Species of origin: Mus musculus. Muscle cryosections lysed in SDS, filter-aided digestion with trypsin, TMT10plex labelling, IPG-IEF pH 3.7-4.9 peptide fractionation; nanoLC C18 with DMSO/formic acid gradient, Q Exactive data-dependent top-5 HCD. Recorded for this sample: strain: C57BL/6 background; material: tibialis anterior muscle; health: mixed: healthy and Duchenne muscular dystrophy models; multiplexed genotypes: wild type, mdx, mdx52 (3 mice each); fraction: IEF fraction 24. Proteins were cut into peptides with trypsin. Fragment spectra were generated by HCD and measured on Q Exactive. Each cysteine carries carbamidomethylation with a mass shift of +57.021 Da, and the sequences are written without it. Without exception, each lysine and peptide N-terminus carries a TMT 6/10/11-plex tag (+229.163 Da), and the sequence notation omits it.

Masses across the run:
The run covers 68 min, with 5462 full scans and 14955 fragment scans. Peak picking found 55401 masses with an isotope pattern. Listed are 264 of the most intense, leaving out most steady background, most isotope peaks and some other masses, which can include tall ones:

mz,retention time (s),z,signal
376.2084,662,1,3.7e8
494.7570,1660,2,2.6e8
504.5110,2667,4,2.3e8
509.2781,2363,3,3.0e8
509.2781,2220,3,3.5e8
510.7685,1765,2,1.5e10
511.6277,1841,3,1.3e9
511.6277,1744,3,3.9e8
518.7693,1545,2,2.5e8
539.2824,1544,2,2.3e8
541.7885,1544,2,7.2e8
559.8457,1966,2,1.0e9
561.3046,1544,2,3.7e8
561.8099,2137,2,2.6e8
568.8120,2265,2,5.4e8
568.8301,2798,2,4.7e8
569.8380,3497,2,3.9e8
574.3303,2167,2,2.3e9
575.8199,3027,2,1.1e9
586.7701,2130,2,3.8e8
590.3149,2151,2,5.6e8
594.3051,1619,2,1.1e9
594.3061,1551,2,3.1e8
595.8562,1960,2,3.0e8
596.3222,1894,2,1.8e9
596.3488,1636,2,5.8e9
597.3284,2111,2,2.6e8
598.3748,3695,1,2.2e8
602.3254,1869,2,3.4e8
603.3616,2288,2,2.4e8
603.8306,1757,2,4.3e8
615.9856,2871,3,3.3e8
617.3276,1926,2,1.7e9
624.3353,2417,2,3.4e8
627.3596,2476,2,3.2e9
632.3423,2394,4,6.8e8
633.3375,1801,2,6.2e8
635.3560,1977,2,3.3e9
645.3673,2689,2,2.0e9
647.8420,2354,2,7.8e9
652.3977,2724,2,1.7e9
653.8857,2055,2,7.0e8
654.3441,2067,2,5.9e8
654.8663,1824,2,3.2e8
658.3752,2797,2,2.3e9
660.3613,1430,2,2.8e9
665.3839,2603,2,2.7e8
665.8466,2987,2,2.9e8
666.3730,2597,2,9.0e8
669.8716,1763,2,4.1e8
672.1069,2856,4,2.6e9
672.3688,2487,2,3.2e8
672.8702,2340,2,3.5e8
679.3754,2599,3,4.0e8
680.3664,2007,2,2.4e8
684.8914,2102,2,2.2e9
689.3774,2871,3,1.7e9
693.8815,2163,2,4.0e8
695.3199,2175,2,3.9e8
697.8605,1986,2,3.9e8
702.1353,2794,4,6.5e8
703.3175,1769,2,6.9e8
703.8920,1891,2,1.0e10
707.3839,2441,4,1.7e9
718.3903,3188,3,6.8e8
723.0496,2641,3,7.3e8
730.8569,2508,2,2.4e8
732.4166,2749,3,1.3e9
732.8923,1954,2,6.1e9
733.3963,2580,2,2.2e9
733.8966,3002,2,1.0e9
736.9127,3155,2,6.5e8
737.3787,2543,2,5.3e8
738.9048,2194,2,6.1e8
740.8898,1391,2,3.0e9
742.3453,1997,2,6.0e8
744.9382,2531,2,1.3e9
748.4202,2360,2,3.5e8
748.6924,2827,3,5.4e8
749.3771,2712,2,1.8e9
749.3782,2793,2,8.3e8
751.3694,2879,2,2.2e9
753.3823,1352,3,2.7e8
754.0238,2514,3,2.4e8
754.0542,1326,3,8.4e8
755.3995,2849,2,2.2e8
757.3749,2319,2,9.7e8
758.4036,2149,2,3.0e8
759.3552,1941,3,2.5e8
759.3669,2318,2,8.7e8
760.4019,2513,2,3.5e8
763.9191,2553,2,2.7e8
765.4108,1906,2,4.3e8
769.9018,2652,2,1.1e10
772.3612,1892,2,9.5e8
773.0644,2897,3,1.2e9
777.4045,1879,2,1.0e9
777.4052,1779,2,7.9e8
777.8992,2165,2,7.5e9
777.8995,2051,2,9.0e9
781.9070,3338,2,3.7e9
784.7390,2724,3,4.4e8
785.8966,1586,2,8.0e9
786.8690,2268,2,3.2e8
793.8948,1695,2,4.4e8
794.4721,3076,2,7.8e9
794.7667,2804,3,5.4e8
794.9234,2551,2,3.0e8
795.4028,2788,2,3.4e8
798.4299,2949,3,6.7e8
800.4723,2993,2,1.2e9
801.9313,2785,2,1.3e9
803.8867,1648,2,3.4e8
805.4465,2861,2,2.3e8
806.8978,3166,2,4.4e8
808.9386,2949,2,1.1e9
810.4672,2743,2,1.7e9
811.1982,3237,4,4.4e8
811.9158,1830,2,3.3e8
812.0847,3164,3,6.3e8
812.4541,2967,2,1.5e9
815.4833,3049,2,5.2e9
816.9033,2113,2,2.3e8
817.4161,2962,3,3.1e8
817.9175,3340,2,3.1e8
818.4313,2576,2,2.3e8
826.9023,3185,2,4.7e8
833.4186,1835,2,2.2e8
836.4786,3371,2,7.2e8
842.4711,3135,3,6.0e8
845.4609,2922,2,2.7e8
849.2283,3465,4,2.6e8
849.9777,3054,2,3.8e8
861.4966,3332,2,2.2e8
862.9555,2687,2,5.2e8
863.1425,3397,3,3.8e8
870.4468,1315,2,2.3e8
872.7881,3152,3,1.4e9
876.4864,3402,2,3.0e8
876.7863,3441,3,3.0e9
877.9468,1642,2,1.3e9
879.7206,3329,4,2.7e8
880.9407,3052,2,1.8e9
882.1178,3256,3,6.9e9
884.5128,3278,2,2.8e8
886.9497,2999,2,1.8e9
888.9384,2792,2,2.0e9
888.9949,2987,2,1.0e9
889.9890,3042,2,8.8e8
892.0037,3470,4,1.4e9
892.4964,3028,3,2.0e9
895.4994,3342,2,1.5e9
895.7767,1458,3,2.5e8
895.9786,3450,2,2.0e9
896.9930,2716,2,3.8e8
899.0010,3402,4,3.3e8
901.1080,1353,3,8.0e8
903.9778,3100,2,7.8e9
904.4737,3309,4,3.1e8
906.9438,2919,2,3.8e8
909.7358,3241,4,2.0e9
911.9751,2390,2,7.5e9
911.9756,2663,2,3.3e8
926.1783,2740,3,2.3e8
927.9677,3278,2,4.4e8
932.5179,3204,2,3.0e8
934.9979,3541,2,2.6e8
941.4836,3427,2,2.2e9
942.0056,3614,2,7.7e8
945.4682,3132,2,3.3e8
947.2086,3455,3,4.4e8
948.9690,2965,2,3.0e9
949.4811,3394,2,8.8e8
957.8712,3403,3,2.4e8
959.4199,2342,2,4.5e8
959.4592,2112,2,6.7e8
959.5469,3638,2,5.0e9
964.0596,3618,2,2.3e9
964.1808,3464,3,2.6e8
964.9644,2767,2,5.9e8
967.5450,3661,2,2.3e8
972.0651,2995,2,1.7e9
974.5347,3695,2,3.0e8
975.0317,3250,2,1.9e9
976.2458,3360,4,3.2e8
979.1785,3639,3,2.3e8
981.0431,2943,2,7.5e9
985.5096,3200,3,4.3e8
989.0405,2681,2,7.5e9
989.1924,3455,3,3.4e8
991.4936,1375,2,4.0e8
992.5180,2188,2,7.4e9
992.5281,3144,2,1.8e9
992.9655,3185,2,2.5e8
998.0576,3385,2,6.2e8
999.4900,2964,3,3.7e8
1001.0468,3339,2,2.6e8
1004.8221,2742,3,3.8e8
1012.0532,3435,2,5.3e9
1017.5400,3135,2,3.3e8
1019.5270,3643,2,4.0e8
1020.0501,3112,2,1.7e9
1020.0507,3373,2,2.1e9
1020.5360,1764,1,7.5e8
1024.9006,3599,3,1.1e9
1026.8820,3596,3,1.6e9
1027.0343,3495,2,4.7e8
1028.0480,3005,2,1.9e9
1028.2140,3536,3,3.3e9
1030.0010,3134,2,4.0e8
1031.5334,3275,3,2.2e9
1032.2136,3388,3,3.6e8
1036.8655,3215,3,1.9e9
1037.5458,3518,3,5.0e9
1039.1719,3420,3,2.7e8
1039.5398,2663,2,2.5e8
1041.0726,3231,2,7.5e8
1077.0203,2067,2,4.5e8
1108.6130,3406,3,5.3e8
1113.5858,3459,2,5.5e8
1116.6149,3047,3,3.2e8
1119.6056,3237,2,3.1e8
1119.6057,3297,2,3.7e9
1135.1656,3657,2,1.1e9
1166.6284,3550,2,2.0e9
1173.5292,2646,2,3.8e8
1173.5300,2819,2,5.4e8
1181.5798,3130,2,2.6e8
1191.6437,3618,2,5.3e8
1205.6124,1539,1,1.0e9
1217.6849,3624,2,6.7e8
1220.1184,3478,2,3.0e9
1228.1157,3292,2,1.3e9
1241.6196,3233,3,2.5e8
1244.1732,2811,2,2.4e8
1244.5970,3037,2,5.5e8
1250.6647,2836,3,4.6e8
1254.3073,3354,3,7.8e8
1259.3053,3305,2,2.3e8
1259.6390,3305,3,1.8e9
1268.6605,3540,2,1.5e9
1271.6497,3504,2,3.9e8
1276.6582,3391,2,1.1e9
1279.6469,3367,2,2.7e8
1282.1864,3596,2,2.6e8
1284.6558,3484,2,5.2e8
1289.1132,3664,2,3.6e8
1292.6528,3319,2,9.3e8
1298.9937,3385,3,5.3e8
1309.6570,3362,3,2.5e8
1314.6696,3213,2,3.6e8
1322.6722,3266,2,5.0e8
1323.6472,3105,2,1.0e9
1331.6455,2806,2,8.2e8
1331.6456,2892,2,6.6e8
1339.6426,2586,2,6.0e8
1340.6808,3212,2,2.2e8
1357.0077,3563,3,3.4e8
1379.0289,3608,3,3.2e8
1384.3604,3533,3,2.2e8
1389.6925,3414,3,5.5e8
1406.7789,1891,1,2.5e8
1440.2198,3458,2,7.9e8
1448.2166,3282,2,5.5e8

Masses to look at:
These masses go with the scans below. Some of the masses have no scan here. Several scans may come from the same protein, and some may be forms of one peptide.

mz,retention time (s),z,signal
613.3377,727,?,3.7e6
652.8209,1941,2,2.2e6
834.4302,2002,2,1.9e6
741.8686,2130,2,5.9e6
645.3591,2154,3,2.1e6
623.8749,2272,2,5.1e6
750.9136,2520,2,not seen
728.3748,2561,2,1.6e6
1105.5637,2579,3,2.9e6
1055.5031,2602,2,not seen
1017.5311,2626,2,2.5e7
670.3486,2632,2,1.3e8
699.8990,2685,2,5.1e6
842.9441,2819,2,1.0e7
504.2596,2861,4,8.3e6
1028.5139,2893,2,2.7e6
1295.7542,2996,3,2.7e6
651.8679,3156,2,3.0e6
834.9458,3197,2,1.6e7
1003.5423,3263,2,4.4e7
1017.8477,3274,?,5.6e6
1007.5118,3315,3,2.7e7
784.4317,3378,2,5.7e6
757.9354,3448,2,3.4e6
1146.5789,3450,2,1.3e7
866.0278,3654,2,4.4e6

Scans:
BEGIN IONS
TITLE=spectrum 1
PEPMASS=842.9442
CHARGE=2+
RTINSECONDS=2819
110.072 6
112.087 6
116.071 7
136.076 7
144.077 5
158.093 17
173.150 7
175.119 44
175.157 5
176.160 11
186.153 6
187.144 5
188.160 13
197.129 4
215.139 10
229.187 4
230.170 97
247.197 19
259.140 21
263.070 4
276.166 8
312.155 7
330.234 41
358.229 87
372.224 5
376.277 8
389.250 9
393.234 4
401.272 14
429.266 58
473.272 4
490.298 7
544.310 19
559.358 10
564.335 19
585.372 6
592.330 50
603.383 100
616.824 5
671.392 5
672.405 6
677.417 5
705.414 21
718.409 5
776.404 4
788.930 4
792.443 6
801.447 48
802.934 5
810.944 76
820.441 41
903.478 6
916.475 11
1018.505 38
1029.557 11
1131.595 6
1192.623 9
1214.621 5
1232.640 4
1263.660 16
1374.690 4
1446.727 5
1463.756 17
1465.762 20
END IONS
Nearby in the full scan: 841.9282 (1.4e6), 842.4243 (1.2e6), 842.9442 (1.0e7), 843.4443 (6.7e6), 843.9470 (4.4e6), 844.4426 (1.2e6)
Peptide call: QAYLDM[+15.9949]DLTLTR
Confidence: 0.99
Other candidates: nothing close
Peaks accounted for: 112.09 (R-NH3 immonium); 136.08 (Y immonium); 158.09 (y1-NH3); 175.12 (y1); 187.14 (int(LT-CO)); 197.13 (int(LT-H2O)); 215.14 (int(LT)); 230.17 (tag ion); 259.14 (y2-NH3); 263.07 (int(DM[+15.9949])); 276.17 (y2); 330.23 (a1); 358.23 (b1); 372.22 (y3-NH3); 389.25 (y3); 401.27 (a2); 429.27 (b2); 473.27 (y4-NH3); 490.30 (y4); 564.34 (a3); 585.37 (y5-H2O); 592.33 (b3); 603.38 (y5); 677.42 (a4); 705.41 (b4); 718.41 (y6); 792.44 (a5); 801.45 (y7-CH4SO); 810.94 (p-CH4SO 2+); 820.44 (b5); 903.48 (b6-CH4SO); 916.48 (y8-CH4SO); 1018.51 (b7-CH4SO); 1029.56 (y9-CH4SO); 1131.60 (b8-CH4SO); 1192.62 (y10-CH4SO); 1232.64 (b9-CH4SO); 1263.66 (y11-CH4SO)

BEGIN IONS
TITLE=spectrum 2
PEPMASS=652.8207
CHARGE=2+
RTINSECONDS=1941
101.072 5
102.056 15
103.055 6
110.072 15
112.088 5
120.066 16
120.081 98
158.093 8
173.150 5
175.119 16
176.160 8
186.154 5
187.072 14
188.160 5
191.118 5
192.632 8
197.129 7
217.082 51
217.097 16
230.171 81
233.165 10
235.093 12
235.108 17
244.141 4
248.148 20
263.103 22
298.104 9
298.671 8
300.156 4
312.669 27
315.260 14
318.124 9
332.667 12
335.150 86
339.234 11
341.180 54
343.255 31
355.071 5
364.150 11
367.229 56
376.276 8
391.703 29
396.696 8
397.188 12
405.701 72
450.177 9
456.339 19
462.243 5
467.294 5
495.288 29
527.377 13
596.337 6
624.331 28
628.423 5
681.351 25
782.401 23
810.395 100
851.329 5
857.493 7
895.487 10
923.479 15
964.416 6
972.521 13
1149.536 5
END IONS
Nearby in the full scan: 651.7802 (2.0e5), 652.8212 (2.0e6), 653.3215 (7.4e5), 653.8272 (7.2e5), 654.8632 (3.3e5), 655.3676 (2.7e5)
Peptide call: HQEGEIFDT
Confidence: 0.99
Other candidates: nothing close
Peaks accounted for: 101.07 (Q immonium); 102.06 (y1-H2O); 110.07 (H immonium); 120.07 (y1); 120.08 (F immonium); 187.07 (int(EG)); 217.08 (y2-H2O); 230.17 (tag ion); 235.09 (y2); 235.11 (int(FD-CO)); 263.10 (int(FD)); 300.16 (int(GEI)); 332.67 (b4-NH3 2+); 339.23 (a1); 341.18 (b4 2+); 364.15 (y3-H2O); 367.23 (b1); 396.70 (b5-H2O 2+); 397.19 (b5-NH3 2+); 405.70 (b5 2+); 462.24 (b6 2+); 467.29 (a2); 495.29 (b2); 596.34 (a3); 624.33 (b3); 681.35 (b4); 782.40 (a5); 810.40 (b5); 895.49 (a6); 923.48 (b6)

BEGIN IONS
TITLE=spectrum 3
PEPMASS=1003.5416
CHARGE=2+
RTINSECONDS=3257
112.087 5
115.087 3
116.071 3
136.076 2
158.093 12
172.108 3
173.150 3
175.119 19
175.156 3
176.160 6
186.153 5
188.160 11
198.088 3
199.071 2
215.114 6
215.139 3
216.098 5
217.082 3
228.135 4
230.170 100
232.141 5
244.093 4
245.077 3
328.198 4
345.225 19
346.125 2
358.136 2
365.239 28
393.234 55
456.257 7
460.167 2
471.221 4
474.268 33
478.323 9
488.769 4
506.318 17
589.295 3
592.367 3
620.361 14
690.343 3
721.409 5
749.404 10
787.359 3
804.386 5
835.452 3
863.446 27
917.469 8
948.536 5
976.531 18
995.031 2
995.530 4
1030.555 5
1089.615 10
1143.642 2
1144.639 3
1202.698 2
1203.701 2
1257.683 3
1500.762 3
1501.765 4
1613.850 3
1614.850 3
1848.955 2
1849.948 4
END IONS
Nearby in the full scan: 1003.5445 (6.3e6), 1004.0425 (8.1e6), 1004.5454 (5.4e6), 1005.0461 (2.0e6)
Peptide call: YINENLIINTDELGR
Confidence: 0.99
Other candidates: nothing close
Peaks accounted for: 112.09 (R-NH3 immonium); 136.08 (Y immonium); 158.09 (y1-NH3); 175.12 (y1); 198.09 (int(NT-H2O)); 199.07 (int(TD-H2O)); 215.11 (y2-NH3); 216.10 (int(NT)); 217.08 (int(TD)); 228.14 (int(IN)); 230.17 (tag ion); 232.14 (y2); 244.09 (int(NE)); 245.08 (int(DE)); 328.20 (y3-NH3); 345.23 (y3); 346.13 (int(TDE)); 358.14 (int(NEN)); 365.24 (a1); 393.23 (b1); 456.26 (y4-H2O); 460.17 (int(NTDE)); 471.22 (int(INEN)); 474.27 (y4); 478.32 (a2); 506.32 (b2); 589.30 (y5); 592.37 (a3); 620.36 (b3); 690.34 (y6); 721.41 (a4); 749.40 (b4); 787.36 (y7-NH3); 804.39 (y7); 835.45 (a5); 863.45 (b5); 917.47 (y8); 948.54 (a6); 976.53 (b6); 995.03 (p-NH3 2+); 995.53 (p-NH3 2+ M+1); 1030.56 (y9); 1089.62 (b7); 1143.64 (y10); 1144.64 (y10 M+1); 1202.70 (b8); 1203.70 (b8 M+1); 1257.68 (y11); 1500.76 (y13); 1501.77 (y13 M+1); 1613.85 (y14); 1614.85 (y14 M+1)

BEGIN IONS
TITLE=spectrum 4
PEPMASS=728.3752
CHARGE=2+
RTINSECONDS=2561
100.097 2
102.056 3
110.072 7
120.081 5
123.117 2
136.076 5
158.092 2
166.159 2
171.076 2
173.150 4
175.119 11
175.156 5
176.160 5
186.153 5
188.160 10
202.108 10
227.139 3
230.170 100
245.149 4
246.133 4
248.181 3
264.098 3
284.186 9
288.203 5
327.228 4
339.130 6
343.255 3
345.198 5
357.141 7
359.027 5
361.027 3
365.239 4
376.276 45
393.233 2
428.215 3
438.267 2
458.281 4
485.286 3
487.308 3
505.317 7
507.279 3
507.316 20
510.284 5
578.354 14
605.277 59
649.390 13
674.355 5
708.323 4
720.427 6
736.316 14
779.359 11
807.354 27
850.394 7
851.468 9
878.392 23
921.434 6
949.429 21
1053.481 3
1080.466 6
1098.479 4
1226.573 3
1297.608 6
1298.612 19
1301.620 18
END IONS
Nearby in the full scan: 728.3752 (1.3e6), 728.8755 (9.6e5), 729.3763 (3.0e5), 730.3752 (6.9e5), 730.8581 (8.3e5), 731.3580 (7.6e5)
Peptide call: YD[-18.0106]DMAAAMK
Confidence: 0.45
Other candidates: YDD[-18.0106]MAAAMK, probability 0.45
Localization is not certain.
Peaks accounted for, taking the likeliest candidate: 136.08 (Y immonium); 230.17 (tag ion); 365.24 (a1); 376.28 (y1); 393.23 (b1); 507.32 (y2); 578.35 (y3); 605.28 (b3); 649.39 (y4); 708.32 (a4); 720.43 (y5); 736.32 (b4); 779.36 (a5); 807.35 (b5); 850.39 (a6); 851.47 (y6); 878.39 (b6); 921.43 (a7); 949.43 (b7); 1080.47 (b8)

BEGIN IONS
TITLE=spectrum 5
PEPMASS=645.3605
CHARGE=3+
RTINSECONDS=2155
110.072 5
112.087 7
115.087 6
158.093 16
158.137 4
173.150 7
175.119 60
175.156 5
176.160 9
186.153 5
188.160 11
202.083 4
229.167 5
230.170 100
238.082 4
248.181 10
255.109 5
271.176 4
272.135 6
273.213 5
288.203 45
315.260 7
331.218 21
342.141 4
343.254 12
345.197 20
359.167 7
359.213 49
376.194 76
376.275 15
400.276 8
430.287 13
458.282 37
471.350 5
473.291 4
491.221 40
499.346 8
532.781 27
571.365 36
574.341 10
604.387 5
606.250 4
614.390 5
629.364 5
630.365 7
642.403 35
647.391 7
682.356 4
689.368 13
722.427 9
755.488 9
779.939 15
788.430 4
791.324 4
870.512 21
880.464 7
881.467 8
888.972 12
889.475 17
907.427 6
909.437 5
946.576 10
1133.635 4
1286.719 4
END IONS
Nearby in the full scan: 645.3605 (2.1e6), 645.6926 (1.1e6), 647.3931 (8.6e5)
Peptide call: EVLAIDKTDDSNR
Confidence: 0.99
Other candidates: nothing close
Peaks accounted for: 112.09 (R-NH3 immonium); 158.09 (y1-NH3); 175.12 (y1); 202.08 (int(SN)); 230.17 (tag ion); 272.14 (y2-NH3); 331.22 (a1); 359.17 (y3-NH3); 359.21 (b1); 376.19 (y3); 430.29 (a2); 458.28 (b2); 473.29 (int(DK)); 491.22 (y4); 532.78 (y7 2+); 571.37 (b3); 574.34 (int(DKT)); 606.25 (y5); 614.39 (b7 2+); 642.40 (b4); 682.36 (y10 2+); 689.37 (int(DKTD)); 722.43 (b9 2+); 755.49 (b5); 779.94 (b10 2+); 788.43 (y12 2+); 870.51 (b6)

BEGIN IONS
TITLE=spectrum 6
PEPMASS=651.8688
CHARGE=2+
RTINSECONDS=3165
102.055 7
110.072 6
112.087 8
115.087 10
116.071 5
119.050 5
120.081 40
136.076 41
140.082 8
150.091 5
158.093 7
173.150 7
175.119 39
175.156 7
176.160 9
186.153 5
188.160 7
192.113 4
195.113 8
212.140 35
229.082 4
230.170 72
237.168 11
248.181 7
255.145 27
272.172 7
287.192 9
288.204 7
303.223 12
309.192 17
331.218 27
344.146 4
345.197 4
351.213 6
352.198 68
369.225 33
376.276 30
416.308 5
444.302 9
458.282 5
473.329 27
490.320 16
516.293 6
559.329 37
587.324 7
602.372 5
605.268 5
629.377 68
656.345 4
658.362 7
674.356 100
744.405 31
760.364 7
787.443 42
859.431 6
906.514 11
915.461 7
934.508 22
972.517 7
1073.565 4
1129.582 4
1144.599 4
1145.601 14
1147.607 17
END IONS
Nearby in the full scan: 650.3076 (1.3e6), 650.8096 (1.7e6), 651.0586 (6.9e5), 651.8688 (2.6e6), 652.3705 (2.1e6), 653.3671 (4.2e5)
Peptide call: TLDDLFPPR
Confidence: 0.99
Other candidates: nothing close
Peaks accounted for: 112.09 (R-NH3 immonium); 120.08 (F immonium); 158.09 (y1-NH3); 175.12 (y1); 195.11 (int(PP)); 230.17 (tag ion); 255.15 (y2-NH3); 272.17 (y2); 303.22 (a1); 331.22 (b1); 344.15 (int(LDD)); 351.21 (y3-H2O); 352.20 (y3-NH3); 369.23 (y3); 416.31 (a2); 444.30 (b2); 516.29 (y4); 559.33 (b3); 629.38 (y5); 656.35 (b4-H2O); 674.36 (b4); 744.41 (y6); 787.44 (b5); 859.43 (y7); 906.51 (a6); 934.51 (b6); 972.52 (y8)

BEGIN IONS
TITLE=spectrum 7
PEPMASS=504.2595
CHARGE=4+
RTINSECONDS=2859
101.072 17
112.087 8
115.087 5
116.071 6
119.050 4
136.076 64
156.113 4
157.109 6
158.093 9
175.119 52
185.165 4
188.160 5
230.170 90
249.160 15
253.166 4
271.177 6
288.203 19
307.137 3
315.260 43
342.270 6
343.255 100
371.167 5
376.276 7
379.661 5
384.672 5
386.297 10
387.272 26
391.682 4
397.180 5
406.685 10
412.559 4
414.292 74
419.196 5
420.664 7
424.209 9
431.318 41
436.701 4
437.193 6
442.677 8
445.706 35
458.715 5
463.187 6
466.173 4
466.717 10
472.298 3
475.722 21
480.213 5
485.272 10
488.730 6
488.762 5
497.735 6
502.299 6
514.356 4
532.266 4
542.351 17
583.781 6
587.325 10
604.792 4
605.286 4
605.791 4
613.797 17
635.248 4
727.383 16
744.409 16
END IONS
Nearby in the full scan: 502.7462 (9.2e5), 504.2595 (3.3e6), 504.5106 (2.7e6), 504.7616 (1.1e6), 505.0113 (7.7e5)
Peptide call: IAQSDYIPTQQDVLR + a calcium ion in place of two protons (+37.947 Da) (site open)
Confidence: 0.90
Other candidates: nothing close
Peaks accounted for: 101.07 (Q immonium); 112.09 (R-NH3 immonium); 136.08 (Y immonium); 157.11 (y1-H2O); 158.09 (y1-NH3); 175.12 (y1); 230.17 (tag ion); 271.18 (y2-NH3); 288.20 (y2); 315.26 (a1); 343.26 (b1); 386.30 (a2); 387.27 (y3); 414.29 (b2); 488.73 (y8-H2O 2+); 497.74 (y8 2+); 514.36 (a3); 542.35 (b3); 727.38 (b5-NH3); 744.41 (b5)

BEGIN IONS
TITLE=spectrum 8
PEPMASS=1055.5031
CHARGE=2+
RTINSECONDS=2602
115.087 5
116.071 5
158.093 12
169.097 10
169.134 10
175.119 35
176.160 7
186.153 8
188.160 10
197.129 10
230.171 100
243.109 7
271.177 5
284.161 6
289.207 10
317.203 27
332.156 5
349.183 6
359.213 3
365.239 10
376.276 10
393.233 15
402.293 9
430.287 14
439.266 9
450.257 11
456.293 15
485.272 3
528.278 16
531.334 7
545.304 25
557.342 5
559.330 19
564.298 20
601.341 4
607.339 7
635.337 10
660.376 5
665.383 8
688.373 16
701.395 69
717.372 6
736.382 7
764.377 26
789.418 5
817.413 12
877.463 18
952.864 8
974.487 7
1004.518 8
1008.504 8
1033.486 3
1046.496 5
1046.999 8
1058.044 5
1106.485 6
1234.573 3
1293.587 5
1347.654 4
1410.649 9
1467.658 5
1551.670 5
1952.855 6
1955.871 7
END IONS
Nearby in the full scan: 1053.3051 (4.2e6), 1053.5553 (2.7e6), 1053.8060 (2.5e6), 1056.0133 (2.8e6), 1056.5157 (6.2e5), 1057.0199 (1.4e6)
Peptide call: SLEEECESSLCTPALR
Confidence: 0.99
Other candidates: nothing close
Peaks accounted for: 158.09 (y1-NH3); 175.12 (y1); 230.17 (tag ion); 271.18 (y2-NH3); 289.21 (a1); 317.20 (b1); 402.29 (a2); 430.29 (b2); 439.27 (y4-NH3); 456.29 (y4); 531.33 (a3); 557.34 (y5); 559.33 (b3); 660.38 (a4); 688.37 (b4); 717.37 (y6); 789.42 (a5); 817.41 (b5); 1004.52 (y9); 1046.50 (p-H2O 2+); 1047.00 (p-NH3 2+); 1106.49 (b7); 1293.59 (y11); 1551.67 (y13)

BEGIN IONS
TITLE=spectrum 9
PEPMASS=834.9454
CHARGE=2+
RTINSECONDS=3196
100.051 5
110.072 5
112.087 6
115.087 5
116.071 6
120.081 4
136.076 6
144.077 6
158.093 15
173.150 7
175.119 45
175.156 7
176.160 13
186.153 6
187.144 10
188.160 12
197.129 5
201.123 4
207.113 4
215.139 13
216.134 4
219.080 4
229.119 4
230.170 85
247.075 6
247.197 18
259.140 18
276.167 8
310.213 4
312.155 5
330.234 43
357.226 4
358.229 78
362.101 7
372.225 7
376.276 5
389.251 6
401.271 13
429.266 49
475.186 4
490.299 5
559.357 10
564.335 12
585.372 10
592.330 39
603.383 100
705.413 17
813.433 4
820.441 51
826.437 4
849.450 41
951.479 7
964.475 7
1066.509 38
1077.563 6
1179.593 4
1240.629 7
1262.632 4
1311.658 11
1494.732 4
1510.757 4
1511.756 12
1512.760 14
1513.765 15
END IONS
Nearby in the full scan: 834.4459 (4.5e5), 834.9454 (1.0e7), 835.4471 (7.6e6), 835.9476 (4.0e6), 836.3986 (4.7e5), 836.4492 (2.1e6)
Compared with scan 1, the neutral mass is about 16.00 Da lighter. Shared peaks include that scan's b3, b4, b5, y1, y2, y3, y4 and y5.
Peptide call: QAYLDMDLTLTR
Confidence: 0.99
Other candidates: nothing close
Peaks accounted for: 112.09 (R-NH3 immonium); 136.08 (Y immonium); 158.09 (y1-NH3); 175.12 (y1); 187.14 (int(LT-CO)); 197.13 (int(LT-H2O)); 201.12 (int(LD-CO)); 215.14 (int(LT)); 219.08 (int(DM-CO)); 229.12 (int(LD)); 230.17 (tag ion); 247.08 (int(DM)); 259.14 (y2-NH3); 276.17 (y2); 330.23 (a1); 358.23 (b1); 362.10 (int(DMD)); 372.23 (y3-NH3); 389.25 (y3); 401.27 (a2); 429.27 (b2); 475.19 (int(LDMD)); 490.30 (y4); 564.34 (a3); 585.37 (y5-H2O); 592.33 (b3); 603.38 (y5); 705.41 (b4); 820.44 (b5); 826.44 (p-NH3 2+); 849.45 (y7); 951.48 (b6); 964.48 (y8); 1066.51 (b7); 1077.56 (y9); 1179.59 (b8); 1240.63 (y10); 1262.63 (b9-H2O); 1311.66 (y11)

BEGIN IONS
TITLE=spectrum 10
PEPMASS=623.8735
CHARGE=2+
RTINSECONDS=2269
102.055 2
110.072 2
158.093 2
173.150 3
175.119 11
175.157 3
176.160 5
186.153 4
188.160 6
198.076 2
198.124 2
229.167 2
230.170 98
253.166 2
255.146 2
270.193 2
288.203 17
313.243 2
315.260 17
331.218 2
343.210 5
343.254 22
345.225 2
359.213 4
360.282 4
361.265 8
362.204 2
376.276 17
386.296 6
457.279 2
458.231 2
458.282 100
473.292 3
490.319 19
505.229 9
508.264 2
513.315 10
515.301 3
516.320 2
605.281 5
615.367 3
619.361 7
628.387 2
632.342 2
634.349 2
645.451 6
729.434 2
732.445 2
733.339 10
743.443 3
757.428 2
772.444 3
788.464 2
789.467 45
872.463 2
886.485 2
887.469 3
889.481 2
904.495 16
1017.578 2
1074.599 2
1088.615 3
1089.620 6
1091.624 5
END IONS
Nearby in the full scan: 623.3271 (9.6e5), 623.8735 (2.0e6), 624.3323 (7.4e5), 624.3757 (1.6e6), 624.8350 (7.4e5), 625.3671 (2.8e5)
Peptide call: LN[+0.9840]GLENK
Confidence: 0.99
Other candidates: nothing close
Peaks accounted for: 102.06 (E immonium); 230.17 (tag ion); 315.26 (a1); 343.25 (b1); 376.28 (y1); 458.28 (b2); 473.29 (y2-NH3); 490.32 (y2); 515.30 (b3); 615.37 (p-NH3 2+); 619.36 (y3); 628.39 (b4); 729.43 (a5); 732.45 (y4); 757.43 (b5); 772.44 (y5-NH3); 789.47 (y5); 886.49 (y6-H2O); 887.47 (y6-NH3); 904.50 (y6)

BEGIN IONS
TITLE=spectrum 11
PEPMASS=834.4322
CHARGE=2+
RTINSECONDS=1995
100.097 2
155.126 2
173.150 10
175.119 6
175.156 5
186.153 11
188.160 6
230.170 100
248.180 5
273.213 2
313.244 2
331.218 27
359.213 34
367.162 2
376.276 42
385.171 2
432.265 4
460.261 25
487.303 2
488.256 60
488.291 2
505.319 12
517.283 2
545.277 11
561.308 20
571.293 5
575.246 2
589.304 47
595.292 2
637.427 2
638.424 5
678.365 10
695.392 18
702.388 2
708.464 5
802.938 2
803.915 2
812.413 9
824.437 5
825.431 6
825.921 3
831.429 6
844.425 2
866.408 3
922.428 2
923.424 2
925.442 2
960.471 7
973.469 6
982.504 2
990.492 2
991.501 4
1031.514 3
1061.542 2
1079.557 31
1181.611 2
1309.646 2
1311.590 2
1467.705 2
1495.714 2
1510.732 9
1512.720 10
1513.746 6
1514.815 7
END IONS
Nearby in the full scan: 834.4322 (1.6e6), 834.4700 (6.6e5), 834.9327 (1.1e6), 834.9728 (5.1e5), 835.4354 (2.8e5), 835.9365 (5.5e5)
Peptide call: EETPGTEW[+3.9949]EK
Confidence: 0.90
Other candidates: nothing close
Peaks accounted for: 230.17 (tag ion); 331.22 (a1); 359.21 (b1); 376.28 (y1); 385.17 (int(ETPG)); 460.26 (a2); 487.30 (y2-H2O); 488.26 (b2); 488.29 (y2-NH3); 505.32 (y2); 561.31 (a3); 571.29 (b3-H2O); 575.25 (int(PGTEW[+3.9949])); 589.30 (b3); 678.37 (y3-NH3); 695.39 (y3); 824.44 (y4); 825.43 (p-H2O 2+); 825.92 (p-NH3 2+); 844.43 (b6); 973.47 (b7); 982.50 (y6); 1061.54 (y7-H2O); 1079.56 (y7); 1309.65 (y9)

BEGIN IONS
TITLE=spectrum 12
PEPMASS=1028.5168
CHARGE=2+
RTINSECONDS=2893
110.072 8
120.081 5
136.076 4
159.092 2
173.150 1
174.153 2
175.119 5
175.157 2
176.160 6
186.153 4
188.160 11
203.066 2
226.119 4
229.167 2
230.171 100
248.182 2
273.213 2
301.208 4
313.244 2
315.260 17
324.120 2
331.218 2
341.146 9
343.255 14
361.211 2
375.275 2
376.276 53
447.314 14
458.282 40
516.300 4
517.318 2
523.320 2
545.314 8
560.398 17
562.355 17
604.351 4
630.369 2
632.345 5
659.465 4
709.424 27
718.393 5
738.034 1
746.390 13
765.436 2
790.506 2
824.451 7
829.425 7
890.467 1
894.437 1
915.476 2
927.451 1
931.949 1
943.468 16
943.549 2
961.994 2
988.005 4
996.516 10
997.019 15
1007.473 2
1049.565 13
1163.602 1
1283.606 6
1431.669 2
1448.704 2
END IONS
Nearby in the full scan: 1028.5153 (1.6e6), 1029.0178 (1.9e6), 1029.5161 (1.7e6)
Peptide call: IDSSNM[+15.9949]NPQDFWK
Confidence: 0.99
Other candidates: nothing close
Peaks accounted for: 120.08 (F immonium); 159.09 (W immonium); 203.07 (int(DS)); 226.12 (int(PQ)); 230.17 (tag ion); 315.26 (a1); 341.15 (int(PQD)); 343.26 (b1); 376.28 (y1); 458.28 (b2); 517.32 (a3); 545.31 (b3); 562.36 (y2); 604.35 (a4); 632.35 (b4); 709.42 (y3); 718.39 (a5); 746.39 (b5); 824.45 (y4); 829.43 (b6-CH4SO); 943.47 (b7-CH4SO); 996.52 (p-CH4SO 2+); 997.02 (p-CH4SO 2+ M+1); 1007.47 (b7); 1049.57 (y6); 1163.60 (y7); 1283.61 (b10-CH4SO)

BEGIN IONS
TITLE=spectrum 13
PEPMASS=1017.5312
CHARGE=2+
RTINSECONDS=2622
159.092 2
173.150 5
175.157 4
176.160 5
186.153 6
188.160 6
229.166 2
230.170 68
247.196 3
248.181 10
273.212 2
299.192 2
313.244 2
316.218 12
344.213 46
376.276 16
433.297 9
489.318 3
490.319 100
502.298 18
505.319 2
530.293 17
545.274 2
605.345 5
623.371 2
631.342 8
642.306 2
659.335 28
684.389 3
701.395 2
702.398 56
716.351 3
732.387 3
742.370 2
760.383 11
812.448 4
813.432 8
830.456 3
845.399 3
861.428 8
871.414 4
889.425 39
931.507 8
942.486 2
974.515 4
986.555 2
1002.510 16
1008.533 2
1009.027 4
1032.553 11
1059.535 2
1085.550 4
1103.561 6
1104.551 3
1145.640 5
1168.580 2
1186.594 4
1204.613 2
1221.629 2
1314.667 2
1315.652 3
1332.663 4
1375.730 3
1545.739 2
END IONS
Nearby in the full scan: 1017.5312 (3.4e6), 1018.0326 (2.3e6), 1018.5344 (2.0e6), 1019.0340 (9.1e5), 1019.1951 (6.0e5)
Peptide call: NWETEITTQPDGGK
Confidence: 0.99
Other candidates: nothing close
Peaks accounted for: 159.09 (W immonium); 230.17 (tag ion); 316.22 (a1); 344.21 (b1); 376.28 (y1); 433.30 (y2); 490.32 (y3); 502.30 (a2); 530.29 (b2); 605.35 (y4); 631.34 (a3); 642.31 (b3-NH3); 659.34 (b3); 684.39 (y5-H2O); 702.40 (y5); 732.39 (a4); 742.37 (b4-H2O); 760.38 (b4); 812.45 (y6-H2O); 813.43 (y6-NH3); 830.46 (y6); 861.43 (a5); 871.41 (b5-H2O); 889.43 (b5); 931.51 (y7); 974.52 (a6); 1002.51 (b6); 1008.53 (p-H2O 2+); 1009.03 (p-NH3 2+); 1032.55 (y8); 1085.55 (b7-H2O); 1103.56 (b7); 1145.64 (y9); 1186.59 (b8-H2O); 1204.61 (b8); 1332.66 (b9); 1375.73 (y11)

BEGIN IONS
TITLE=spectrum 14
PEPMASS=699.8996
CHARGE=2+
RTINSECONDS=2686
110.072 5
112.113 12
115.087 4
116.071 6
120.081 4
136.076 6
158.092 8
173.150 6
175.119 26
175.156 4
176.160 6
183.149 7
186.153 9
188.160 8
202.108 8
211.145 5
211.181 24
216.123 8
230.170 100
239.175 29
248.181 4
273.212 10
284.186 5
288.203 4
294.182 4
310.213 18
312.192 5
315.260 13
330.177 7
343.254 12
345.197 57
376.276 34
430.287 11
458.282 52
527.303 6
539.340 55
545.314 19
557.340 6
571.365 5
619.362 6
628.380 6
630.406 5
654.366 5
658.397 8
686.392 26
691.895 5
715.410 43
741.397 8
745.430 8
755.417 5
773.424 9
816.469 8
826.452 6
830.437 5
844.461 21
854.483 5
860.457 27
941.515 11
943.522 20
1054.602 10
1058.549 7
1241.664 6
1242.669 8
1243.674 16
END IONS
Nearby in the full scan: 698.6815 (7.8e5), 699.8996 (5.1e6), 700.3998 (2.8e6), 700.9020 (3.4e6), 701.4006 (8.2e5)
Peptide call: DISLDSYK
Confidence: 0.99
Other candidates: nothing close
Peaks accounted for: 136.08 (Y immonium); 230.17 (tag ion); 345.20 (b1); 376.28 (y1); 430.29 (a2); 458.28 (b2); 527.30 (b3-H2O); 539.34 (y2); 545.31 (b3); 630.41 (a4); 658.40 (b4); 741.40 (y4); 745.43 (a5); 755.42 (b5-H2O); 773.42 (b5); 854.48 (y5); 860.46 (b6); 941.52 (y6); 1054.60 (y7)

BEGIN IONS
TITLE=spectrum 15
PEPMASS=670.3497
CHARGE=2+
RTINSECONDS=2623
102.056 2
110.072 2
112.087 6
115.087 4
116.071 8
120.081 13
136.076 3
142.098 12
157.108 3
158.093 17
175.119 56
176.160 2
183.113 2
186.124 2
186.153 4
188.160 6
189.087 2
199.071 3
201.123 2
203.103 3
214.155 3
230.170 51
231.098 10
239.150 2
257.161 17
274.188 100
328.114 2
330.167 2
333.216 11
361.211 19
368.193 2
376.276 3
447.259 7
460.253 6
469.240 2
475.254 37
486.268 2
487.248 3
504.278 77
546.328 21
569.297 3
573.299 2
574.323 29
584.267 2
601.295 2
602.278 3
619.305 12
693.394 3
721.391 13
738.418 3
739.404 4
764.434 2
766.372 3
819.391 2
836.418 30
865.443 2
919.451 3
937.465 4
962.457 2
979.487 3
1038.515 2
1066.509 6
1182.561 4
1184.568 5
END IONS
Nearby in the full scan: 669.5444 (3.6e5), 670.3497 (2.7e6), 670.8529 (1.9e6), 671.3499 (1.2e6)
Peptide call: MNVFN[+0.9840]TEVR
Confidence: 0.99
Other candidates: nothing close
Peaks accounted for: 102.06 (E immonium); 112.09 (R-NH3 immonium); 120.08 (F immonium); 157.11 (y1-H2O); 158.09 (y1-NH3); 175.12 (y1); 203.10 (int(TE-CO)); 230.17 (tag ion); 231.10 (int(TE)); 257.16 (y2-NH3); 274.19 (y2); 330.17 (int(TEV)); 333.22 (a1); 361.21 (b1); 447.26 (a2); 475.25 (b2); 486.27 (y4-H2O); 487.25 (y4-NH3); 504.28 (y4); 546.33 (a3); 574.32 (b3); 601.30 (y5-H2O); 602.28 (y5-NH3); 619.31 (y5); 693.39 (a4); 721.39 (b4); 766.37 (y6); 819.39 (b5-NH3); 836.42 (b5); 865.44 (y7); 919.45 (b6-H2O); 937.47 (b6); 962.46 (y8-NH3); 979.49 (y8); 1038.52 (a7); 1066.51 (b7)

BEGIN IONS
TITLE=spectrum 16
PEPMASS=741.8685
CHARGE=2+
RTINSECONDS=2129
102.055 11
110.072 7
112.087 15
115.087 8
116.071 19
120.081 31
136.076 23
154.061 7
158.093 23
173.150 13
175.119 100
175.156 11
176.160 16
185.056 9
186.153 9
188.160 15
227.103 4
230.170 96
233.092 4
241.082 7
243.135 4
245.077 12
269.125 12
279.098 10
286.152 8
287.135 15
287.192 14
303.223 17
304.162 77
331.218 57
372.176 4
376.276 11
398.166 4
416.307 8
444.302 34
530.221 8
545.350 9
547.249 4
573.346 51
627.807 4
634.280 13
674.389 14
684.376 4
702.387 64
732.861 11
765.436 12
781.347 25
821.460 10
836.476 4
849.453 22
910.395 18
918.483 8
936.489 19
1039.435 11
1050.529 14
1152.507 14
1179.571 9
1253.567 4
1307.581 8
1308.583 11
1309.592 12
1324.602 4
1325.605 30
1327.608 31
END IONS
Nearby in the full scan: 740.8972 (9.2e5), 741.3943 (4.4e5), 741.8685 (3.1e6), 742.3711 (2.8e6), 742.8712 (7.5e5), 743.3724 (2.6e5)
Peptide call: TLEEFSNEER
Confidence: 0.99
Other candidates: nothing close
Peaks accounted for: 102.06 (E immonium); 112.09 (R-NH3 immonium); 120.08 (F immonium); 158.09 (y1-NH3); 175.12 (y1); 230.17 (tag ion); 243.14 (int(LE)); 286.15 (y2-H2O); 287.14 (y2-NH3); 303.22 (a1); 304.16 (y2); 331.22 (b1); 372.18 (int(LEE)); 416.31 (a2); 444.30 (b2); 530.22 (y4-NH3); 545.35 (a3); 547.25 (y4); 573.35 (b3); 634.28 (y5); 674.39 (a4); 684.38 (b4-H2O); 702.39 (b4); 732.86 (p-H2O 2+); 781.35 (y6); 821.46 (a5); 849.45 (b5); 910.40 (y7); 918.48 (b6-H2O); 936.49 (b6); 1039.44 (y8); 1050.53 (b7); 1179.57 (b8)

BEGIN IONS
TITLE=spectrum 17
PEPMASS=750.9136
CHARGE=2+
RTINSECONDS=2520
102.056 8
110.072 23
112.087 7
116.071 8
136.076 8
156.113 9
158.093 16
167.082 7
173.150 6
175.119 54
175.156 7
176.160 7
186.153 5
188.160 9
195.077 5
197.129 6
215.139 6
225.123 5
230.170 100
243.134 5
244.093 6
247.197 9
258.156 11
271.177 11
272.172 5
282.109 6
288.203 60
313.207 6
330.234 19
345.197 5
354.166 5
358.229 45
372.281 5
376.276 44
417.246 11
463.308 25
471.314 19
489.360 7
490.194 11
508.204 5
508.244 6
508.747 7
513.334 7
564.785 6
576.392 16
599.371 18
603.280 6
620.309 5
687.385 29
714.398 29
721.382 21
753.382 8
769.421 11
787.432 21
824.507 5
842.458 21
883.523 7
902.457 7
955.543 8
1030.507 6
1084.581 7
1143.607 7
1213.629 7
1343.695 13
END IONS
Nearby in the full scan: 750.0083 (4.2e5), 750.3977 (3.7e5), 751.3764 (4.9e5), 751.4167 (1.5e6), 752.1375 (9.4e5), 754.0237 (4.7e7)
Peptide call: QLQDQLEEIR
Confidence: 0.99
Other candidates: nothing close
Peaks accounted for: 102.06 (E immonium); 112.09 (R-NH3 immonium); 158.09 (y1-NH3); 175.12 (y1); 215.14 (int(LE-CO)); 225.12 (int(LE-H2O)); 230.17 (tag ion); 243.13 (int(LE)); 244.09 (int(QD)); 271.18 (y2-NH3); 288.20 (y2); 330.23 (a1); 358.23 (b1); 417.25 (y3); 471.31 (b2); 599.37 (b3); 714.40 (b4); 769.42 (y6-H2O); 787.43 (y6); 842.46 (b5); 902.46 (y7); 955.54 (b6); 1084.58 (b7); 1143.61 (y9); 1213.63 (b8)

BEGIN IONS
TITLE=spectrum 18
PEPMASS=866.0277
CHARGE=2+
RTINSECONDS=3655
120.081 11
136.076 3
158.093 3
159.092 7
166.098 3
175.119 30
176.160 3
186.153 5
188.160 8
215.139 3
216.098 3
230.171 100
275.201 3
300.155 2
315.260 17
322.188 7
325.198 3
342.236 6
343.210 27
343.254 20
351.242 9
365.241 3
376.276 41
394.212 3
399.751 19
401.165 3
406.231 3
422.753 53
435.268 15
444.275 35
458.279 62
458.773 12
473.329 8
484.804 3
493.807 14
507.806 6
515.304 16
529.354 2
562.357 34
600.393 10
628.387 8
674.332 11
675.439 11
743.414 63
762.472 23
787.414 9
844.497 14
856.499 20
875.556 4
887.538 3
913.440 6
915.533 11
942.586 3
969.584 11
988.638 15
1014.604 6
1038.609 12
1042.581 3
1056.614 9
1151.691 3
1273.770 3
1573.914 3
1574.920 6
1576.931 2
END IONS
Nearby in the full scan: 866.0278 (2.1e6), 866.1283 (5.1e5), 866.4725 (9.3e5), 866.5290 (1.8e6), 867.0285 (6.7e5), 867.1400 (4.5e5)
Peptide call: LDGLDLISIWK
Confidence: 0.99
Other candidates: nothing close
Peaks accounted for: 159.09 (W immonium); 230.17 (tag ion); 315.26 (a1); 343.25 (b1); 376.28 (y1); 401.17 (int(DGLD)); 458.28 (b2); 515.30 (b3); 562.36 (y2); 600.39 (a4); 628.39 (b4); 675.44 (y3); 743.41 (b5); 762.47 (y4); 856.50 (b6); 875.56 (y5); 969.58 (b7); 988.64 (y6); 1038.61 (b8-H2O); 1056.61 (b8); 1151.69 (b9-H2O); 1273.77 (y9)

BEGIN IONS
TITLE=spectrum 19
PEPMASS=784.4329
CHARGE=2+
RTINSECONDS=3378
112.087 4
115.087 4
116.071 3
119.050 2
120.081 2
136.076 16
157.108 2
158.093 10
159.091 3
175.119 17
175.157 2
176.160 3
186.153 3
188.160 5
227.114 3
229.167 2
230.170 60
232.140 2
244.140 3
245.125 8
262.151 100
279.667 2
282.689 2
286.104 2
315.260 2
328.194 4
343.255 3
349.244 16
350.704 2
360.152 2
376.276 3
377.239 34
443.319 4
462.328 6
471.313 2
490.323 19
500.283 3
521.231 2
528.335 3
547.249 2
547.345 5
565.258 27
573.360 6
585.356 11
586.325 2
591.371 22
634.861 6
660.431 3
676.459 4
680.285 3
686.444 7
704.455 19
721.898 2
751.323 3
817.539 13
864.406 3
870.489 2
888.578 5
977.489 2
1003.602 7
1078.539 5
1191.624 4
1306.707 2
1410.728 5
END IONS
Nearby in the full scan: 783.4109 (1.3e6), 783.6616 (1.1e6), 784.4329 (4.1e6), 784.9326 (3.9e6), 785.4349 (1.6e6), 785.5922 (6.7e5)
Peptide call: FITLLADTSDSR
Confidence: 0.99
Other candidates: nothing close
Peaks accounted for: 112.09 (R-NH3 immonium); 120.08 (F immonium); 157.11 (y1-H2O); 158.09 (y1-NH3); 175.12 (y1); 230.17 (tag ion); 244.14 (y2-H2O); 245.13 (y2-NH3); 262.15 (y2); 349.24 (a1); 360.15 (y3-NH3); 377.24 (b1); 462.33 (a2); 490.32 (b2); 547.25 (y5-H2O); 565.26 (y5); 573.36 (b3-H2O); 591.37 (b3); 676.46 (a4); 680.29 (y6); 686.44 (b4-H2O); 704.46 (b4); 751.32 (y7); 817.54 (b5); 864.41 (y8); 888.58 (b6); 977.49 (y9); 1003.60 (b7); 1078.54 (y10); 1191.62 (y11); 1306.71 (b10)

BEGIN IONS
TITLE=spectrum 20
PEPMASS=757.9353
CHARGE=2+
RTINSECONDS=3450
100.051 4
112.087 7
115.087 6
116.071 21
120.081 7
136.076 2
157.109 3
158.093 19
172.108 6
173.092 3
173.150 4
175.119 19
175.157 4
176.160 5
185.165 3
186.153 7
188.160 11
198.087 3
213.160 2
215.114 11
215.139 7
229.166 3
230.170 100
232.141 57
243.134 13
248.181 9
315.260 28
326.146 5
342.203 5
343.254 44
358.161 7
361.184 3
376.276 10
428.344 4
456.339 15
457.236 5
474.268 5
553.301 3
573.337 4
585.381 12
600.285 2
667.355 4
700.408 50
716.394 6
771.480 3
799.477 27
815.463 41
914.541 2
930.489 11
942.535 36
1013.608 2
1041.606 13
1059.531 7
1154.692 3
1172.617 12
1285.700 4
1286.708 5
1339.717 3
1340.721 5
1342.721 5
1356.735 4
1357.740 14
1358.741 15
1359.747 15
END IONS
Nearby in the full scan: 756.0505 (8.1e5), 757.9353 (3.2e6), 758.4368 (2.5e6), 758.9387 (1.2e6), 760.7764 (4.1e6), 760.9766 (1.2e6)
Peptide call: LLEDVE[+14.0157]VLEGR
Confidence: 0.90
Other candidates: nothing close
Peaks accounted for: 112.09 (R-NH3 immonium); 157.11 (y1-H2O); 158.09 (y1-NH3); 175.12 (y1); 185.17 (int(VL-CO)); 213.16 (int(VL)); 215.11 (y2-NH3); 215.14 (int(LE-CO)); 230.17 (tag ion); 232.14 (y2); 243.13 (int(LE)); 315.26 (a1); 342.20 (int(VE[+14.0157]V)); 343.25 (b1); 358.16 (int(LED)); 361.18 (y3); 428.34 (a2); 456.34 (b2); 457.24 (y4-NH3); 474.27 (y4); 573.34 (y5); 585.38 (b3); 700.41 (b4); 716.39 (y6); 771.48 (a5); 799.48 (b5); 815.46 (y7); 914.54 (a6); 930.49 (y8); 942.54 (b6); 1013.61 (a7); 1041.61 (b7); 1059.53 (y9); 1154.69 (b8); 1172.62 (y10)

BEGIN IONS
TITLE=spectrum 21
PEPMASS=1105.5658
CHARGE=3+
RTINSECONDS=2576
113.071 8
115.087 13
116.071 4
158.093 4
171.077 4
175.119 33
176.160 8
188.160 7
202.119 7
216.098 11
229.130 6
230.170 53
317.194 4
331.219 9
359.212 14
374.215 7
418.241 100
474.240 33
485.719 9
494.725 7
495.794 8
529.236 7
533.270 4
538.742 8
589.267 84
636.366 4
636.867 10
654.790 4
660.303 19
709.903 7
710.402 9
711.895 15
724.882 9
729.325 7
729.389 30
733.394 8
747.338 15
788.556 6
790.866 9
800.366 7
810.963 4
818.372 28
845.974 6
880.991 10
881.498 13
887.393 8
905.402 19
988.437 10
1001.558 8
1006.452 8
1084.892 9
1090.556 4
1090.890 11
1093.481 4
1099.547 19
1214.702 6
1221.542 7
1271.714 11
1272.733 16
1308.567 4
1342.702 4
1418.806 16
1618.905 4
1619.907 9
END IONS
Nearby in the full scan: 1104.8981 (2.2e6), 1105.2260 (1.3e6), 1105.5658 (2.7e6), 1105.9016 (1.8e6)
Peptide call: EDDASASTSQSSRAASIFGGAKPVDTAAR selected as M+3
Confidence: 0.85
Other candidates: nothing close
Peaks accounted for: 158.09 (y1-NH3); 175.12 (y1); 216.10 (int(SQ)); 229.13 (y2-NH3); 230.17 (tag ion); 317.19 (y3); 331.22 (a1); 359.21 (b1); 418.24 (y4); 474.24 (b2); 533.27 (y5); 589.27 (b3); 636.37 (y11 2+); 636.87 (y11 2+ M+1); 660.30 (b4); 709.90 (y12 2+); 710.40 (y12 2+ M+1); 729.33 (b5-H2O); 729.39 (y7); 747.34 (b5); 800.37 (b6-H2O); 818.37 (b6); 880.99 (y16 2+); 881.50 (y16 2+ M+1); 887.39 (b7-H2O); 905.40 (b7); 988.44 (b8-H2O); 1006.45 (b8); 1093.48 (b9); 1214.70 (y10); 1221.54 (b10); 1271.71 (y11); 1308.57 (b11); 1418.81 (y12); 1618.91 (y14); 1619.91 (y14 M+1)

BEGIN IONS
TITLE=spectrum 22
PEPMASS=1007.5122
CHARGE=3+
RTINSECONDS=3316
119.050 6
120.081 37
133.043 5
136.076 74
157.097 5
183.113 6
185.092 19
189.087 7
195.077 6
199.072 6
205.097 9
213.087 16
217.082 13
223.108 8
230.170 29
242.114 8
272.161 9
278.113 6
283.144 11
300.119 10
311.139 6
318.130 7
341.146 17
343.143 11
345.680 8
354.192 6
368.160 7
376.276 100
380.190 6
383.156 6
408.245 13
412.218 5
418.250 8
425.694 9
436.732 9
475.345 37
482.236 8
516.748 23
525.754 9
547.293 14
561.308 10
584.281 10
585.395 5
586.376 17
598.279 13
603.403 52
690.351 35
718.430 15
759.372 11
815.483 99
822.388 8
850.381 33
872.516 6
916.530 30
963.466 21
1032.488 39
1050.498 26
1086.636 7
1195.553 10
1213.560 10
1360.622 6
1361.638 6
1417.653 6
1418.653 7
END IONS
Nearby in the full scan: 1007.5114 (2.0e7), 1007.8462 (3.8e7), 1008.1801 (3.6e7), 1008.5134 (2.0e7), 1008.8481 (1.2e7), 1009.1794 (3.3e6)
Peptide call: STEE[+14.0157]CLSYFGVSETTGLTPDQVK
Confidence: 0.65
Other candidates: STE[+14.0157]ECLSYFGVSETTGLTPDQVK, probability 0.25
Localization is not certain.
Peaks accounted for, taking the likeliest candidate: 120.08 (F immonium); 133.04 (C(cam) immonium); 136.08 (Y immonium); 157.10 (int(GV)); 185.09 (int(PD-CO)); 189.09 (int(SE-CO)); 199.07 (int(SE-H2O)); 205.10 (int(FG)); 213.09 (int(PD)); 217.08 (int(SE)); 230.17 (tag ion); 272.16 (int(TGL)); 283.14 (int(YF-CO)); 300.12 (int(SET-H2O)); 311.14 (int(YF)); 318.13 (int(SET)); 341.15 (int(PDQ)); 368.16 (int(YFG)); 376.28 (y1); 408.25 (y5 2+); 418.25 (b2); 475.35 (y2); 547.29 (b3); 585.40 (y3-H2O); 586.38 (y3-NH3); 603.40 (y3); 690.35 (b4); 718.43 (y4); 815.48 (y5); 822.39 (a5); 850.38 (b5); 916.53 (y6); 963.47 (b6); 1032.49 (b7-H2O); 1050.50 (b7); 1086.64 (y8); 1195.55 (b8-H2O); 1213.56 (b8); 1360.62 (b9); 1417.65 (b10); 1418.65 (b10 M+1)

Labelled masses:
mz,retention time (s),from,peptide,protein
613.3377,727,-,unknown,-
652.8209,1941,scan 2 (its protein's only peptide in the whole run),HQEGEIFDT,Rpl6 (rests on one peptide)
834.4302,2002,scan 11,EETPGTEW[+3.9949]EK,Cltb
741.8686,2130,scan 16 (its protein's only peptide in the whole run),TLEEFSNEER,Herc1 (rests on one peptide)
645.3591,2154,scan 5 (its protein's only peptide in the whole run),EVLAIDKTDDSNR,Tbc1d8b (rests on one peptide)
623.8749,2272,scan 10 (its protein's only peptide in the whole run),LN[+0.9840]GLENK,Ostm1 (rests on one peptide)
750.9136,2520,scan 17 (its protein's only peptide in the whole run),QLQDQLEEIR,Rassf8 (rests on one peptide)
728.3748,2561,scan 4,YD[-18.0106]DMAAAMK (site uncertain),Ywhag (or a close relative)
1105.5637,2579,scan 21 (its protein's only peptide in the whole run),EDDASASTSQSSRAASIFGGAKPVDTAAR selected as M+3,Eif4b (rests on one peptide)
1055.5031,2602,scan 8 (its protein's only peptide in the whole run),SLEEECESSLCTPALR,Ppp1r21 (rests on one peptide)
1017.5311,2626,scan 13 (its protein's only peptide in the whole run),NWETEITTQPDGGK,Clec3b (rests on one peptide)
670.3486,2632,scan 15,MNVFN[+0.9840]TEVR,Atp2a1
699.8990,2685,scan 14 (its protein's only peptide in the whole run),DISLDSYK,Cenpf (rests on one peptide)
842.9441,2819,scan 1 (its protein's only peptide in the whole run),QAYLDM[+15.9949]DLTLTR,Rtn2 (rests on one peptide)
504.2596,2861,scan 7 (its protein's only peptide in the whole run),IAQSDYIPTQQDVLR with a calcium ion in place of two protons (+37.947 Da) (unlocalised),Gnai2 (rests on one peptide)
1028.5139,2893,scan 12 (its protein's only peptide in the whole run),IDSSNM[+15.9949]NPQDFWK,Plcl2 (rests on one peptide)
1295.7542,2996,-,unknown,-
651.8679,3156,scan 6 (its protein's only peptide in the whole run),TLDDLFPPR,Xrn1 (rests on one peptide)
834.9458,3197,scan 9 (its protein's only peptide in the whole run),QAYLDMDLTLTR,Rtn2 (rests on one peptide)
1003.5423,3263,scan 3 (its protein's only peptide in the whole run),YINENLIINTDELGR,Tcp1 (rests on one peptide)
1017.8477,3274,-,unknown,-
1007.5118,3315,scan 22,STEE[+14.0157]CLSYFGVSETTGLTPDQVK (site uncertain),Atp2a1
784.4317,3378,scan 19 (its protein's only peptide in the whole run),FITLLADTSDSR,Ints1 (rests on one peptide)
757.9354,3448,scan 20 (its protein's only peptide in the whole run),LLEDVE[+14.0157]VLEGR,Speg (rests on one peptide)
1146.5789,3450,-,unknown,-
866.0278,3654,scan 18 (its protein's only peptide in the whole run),LDGLDLISIWK,Alpl (rests on one peptide)

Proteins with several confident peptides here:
- Scans 15 and 22: 2 peptides of Sarcoplasmic/endoplasmic reticulum calcium ATPase 1 (Atp2a1, Q8R429). These scans cover residues 8-30 and 452-460 of its 994 residues.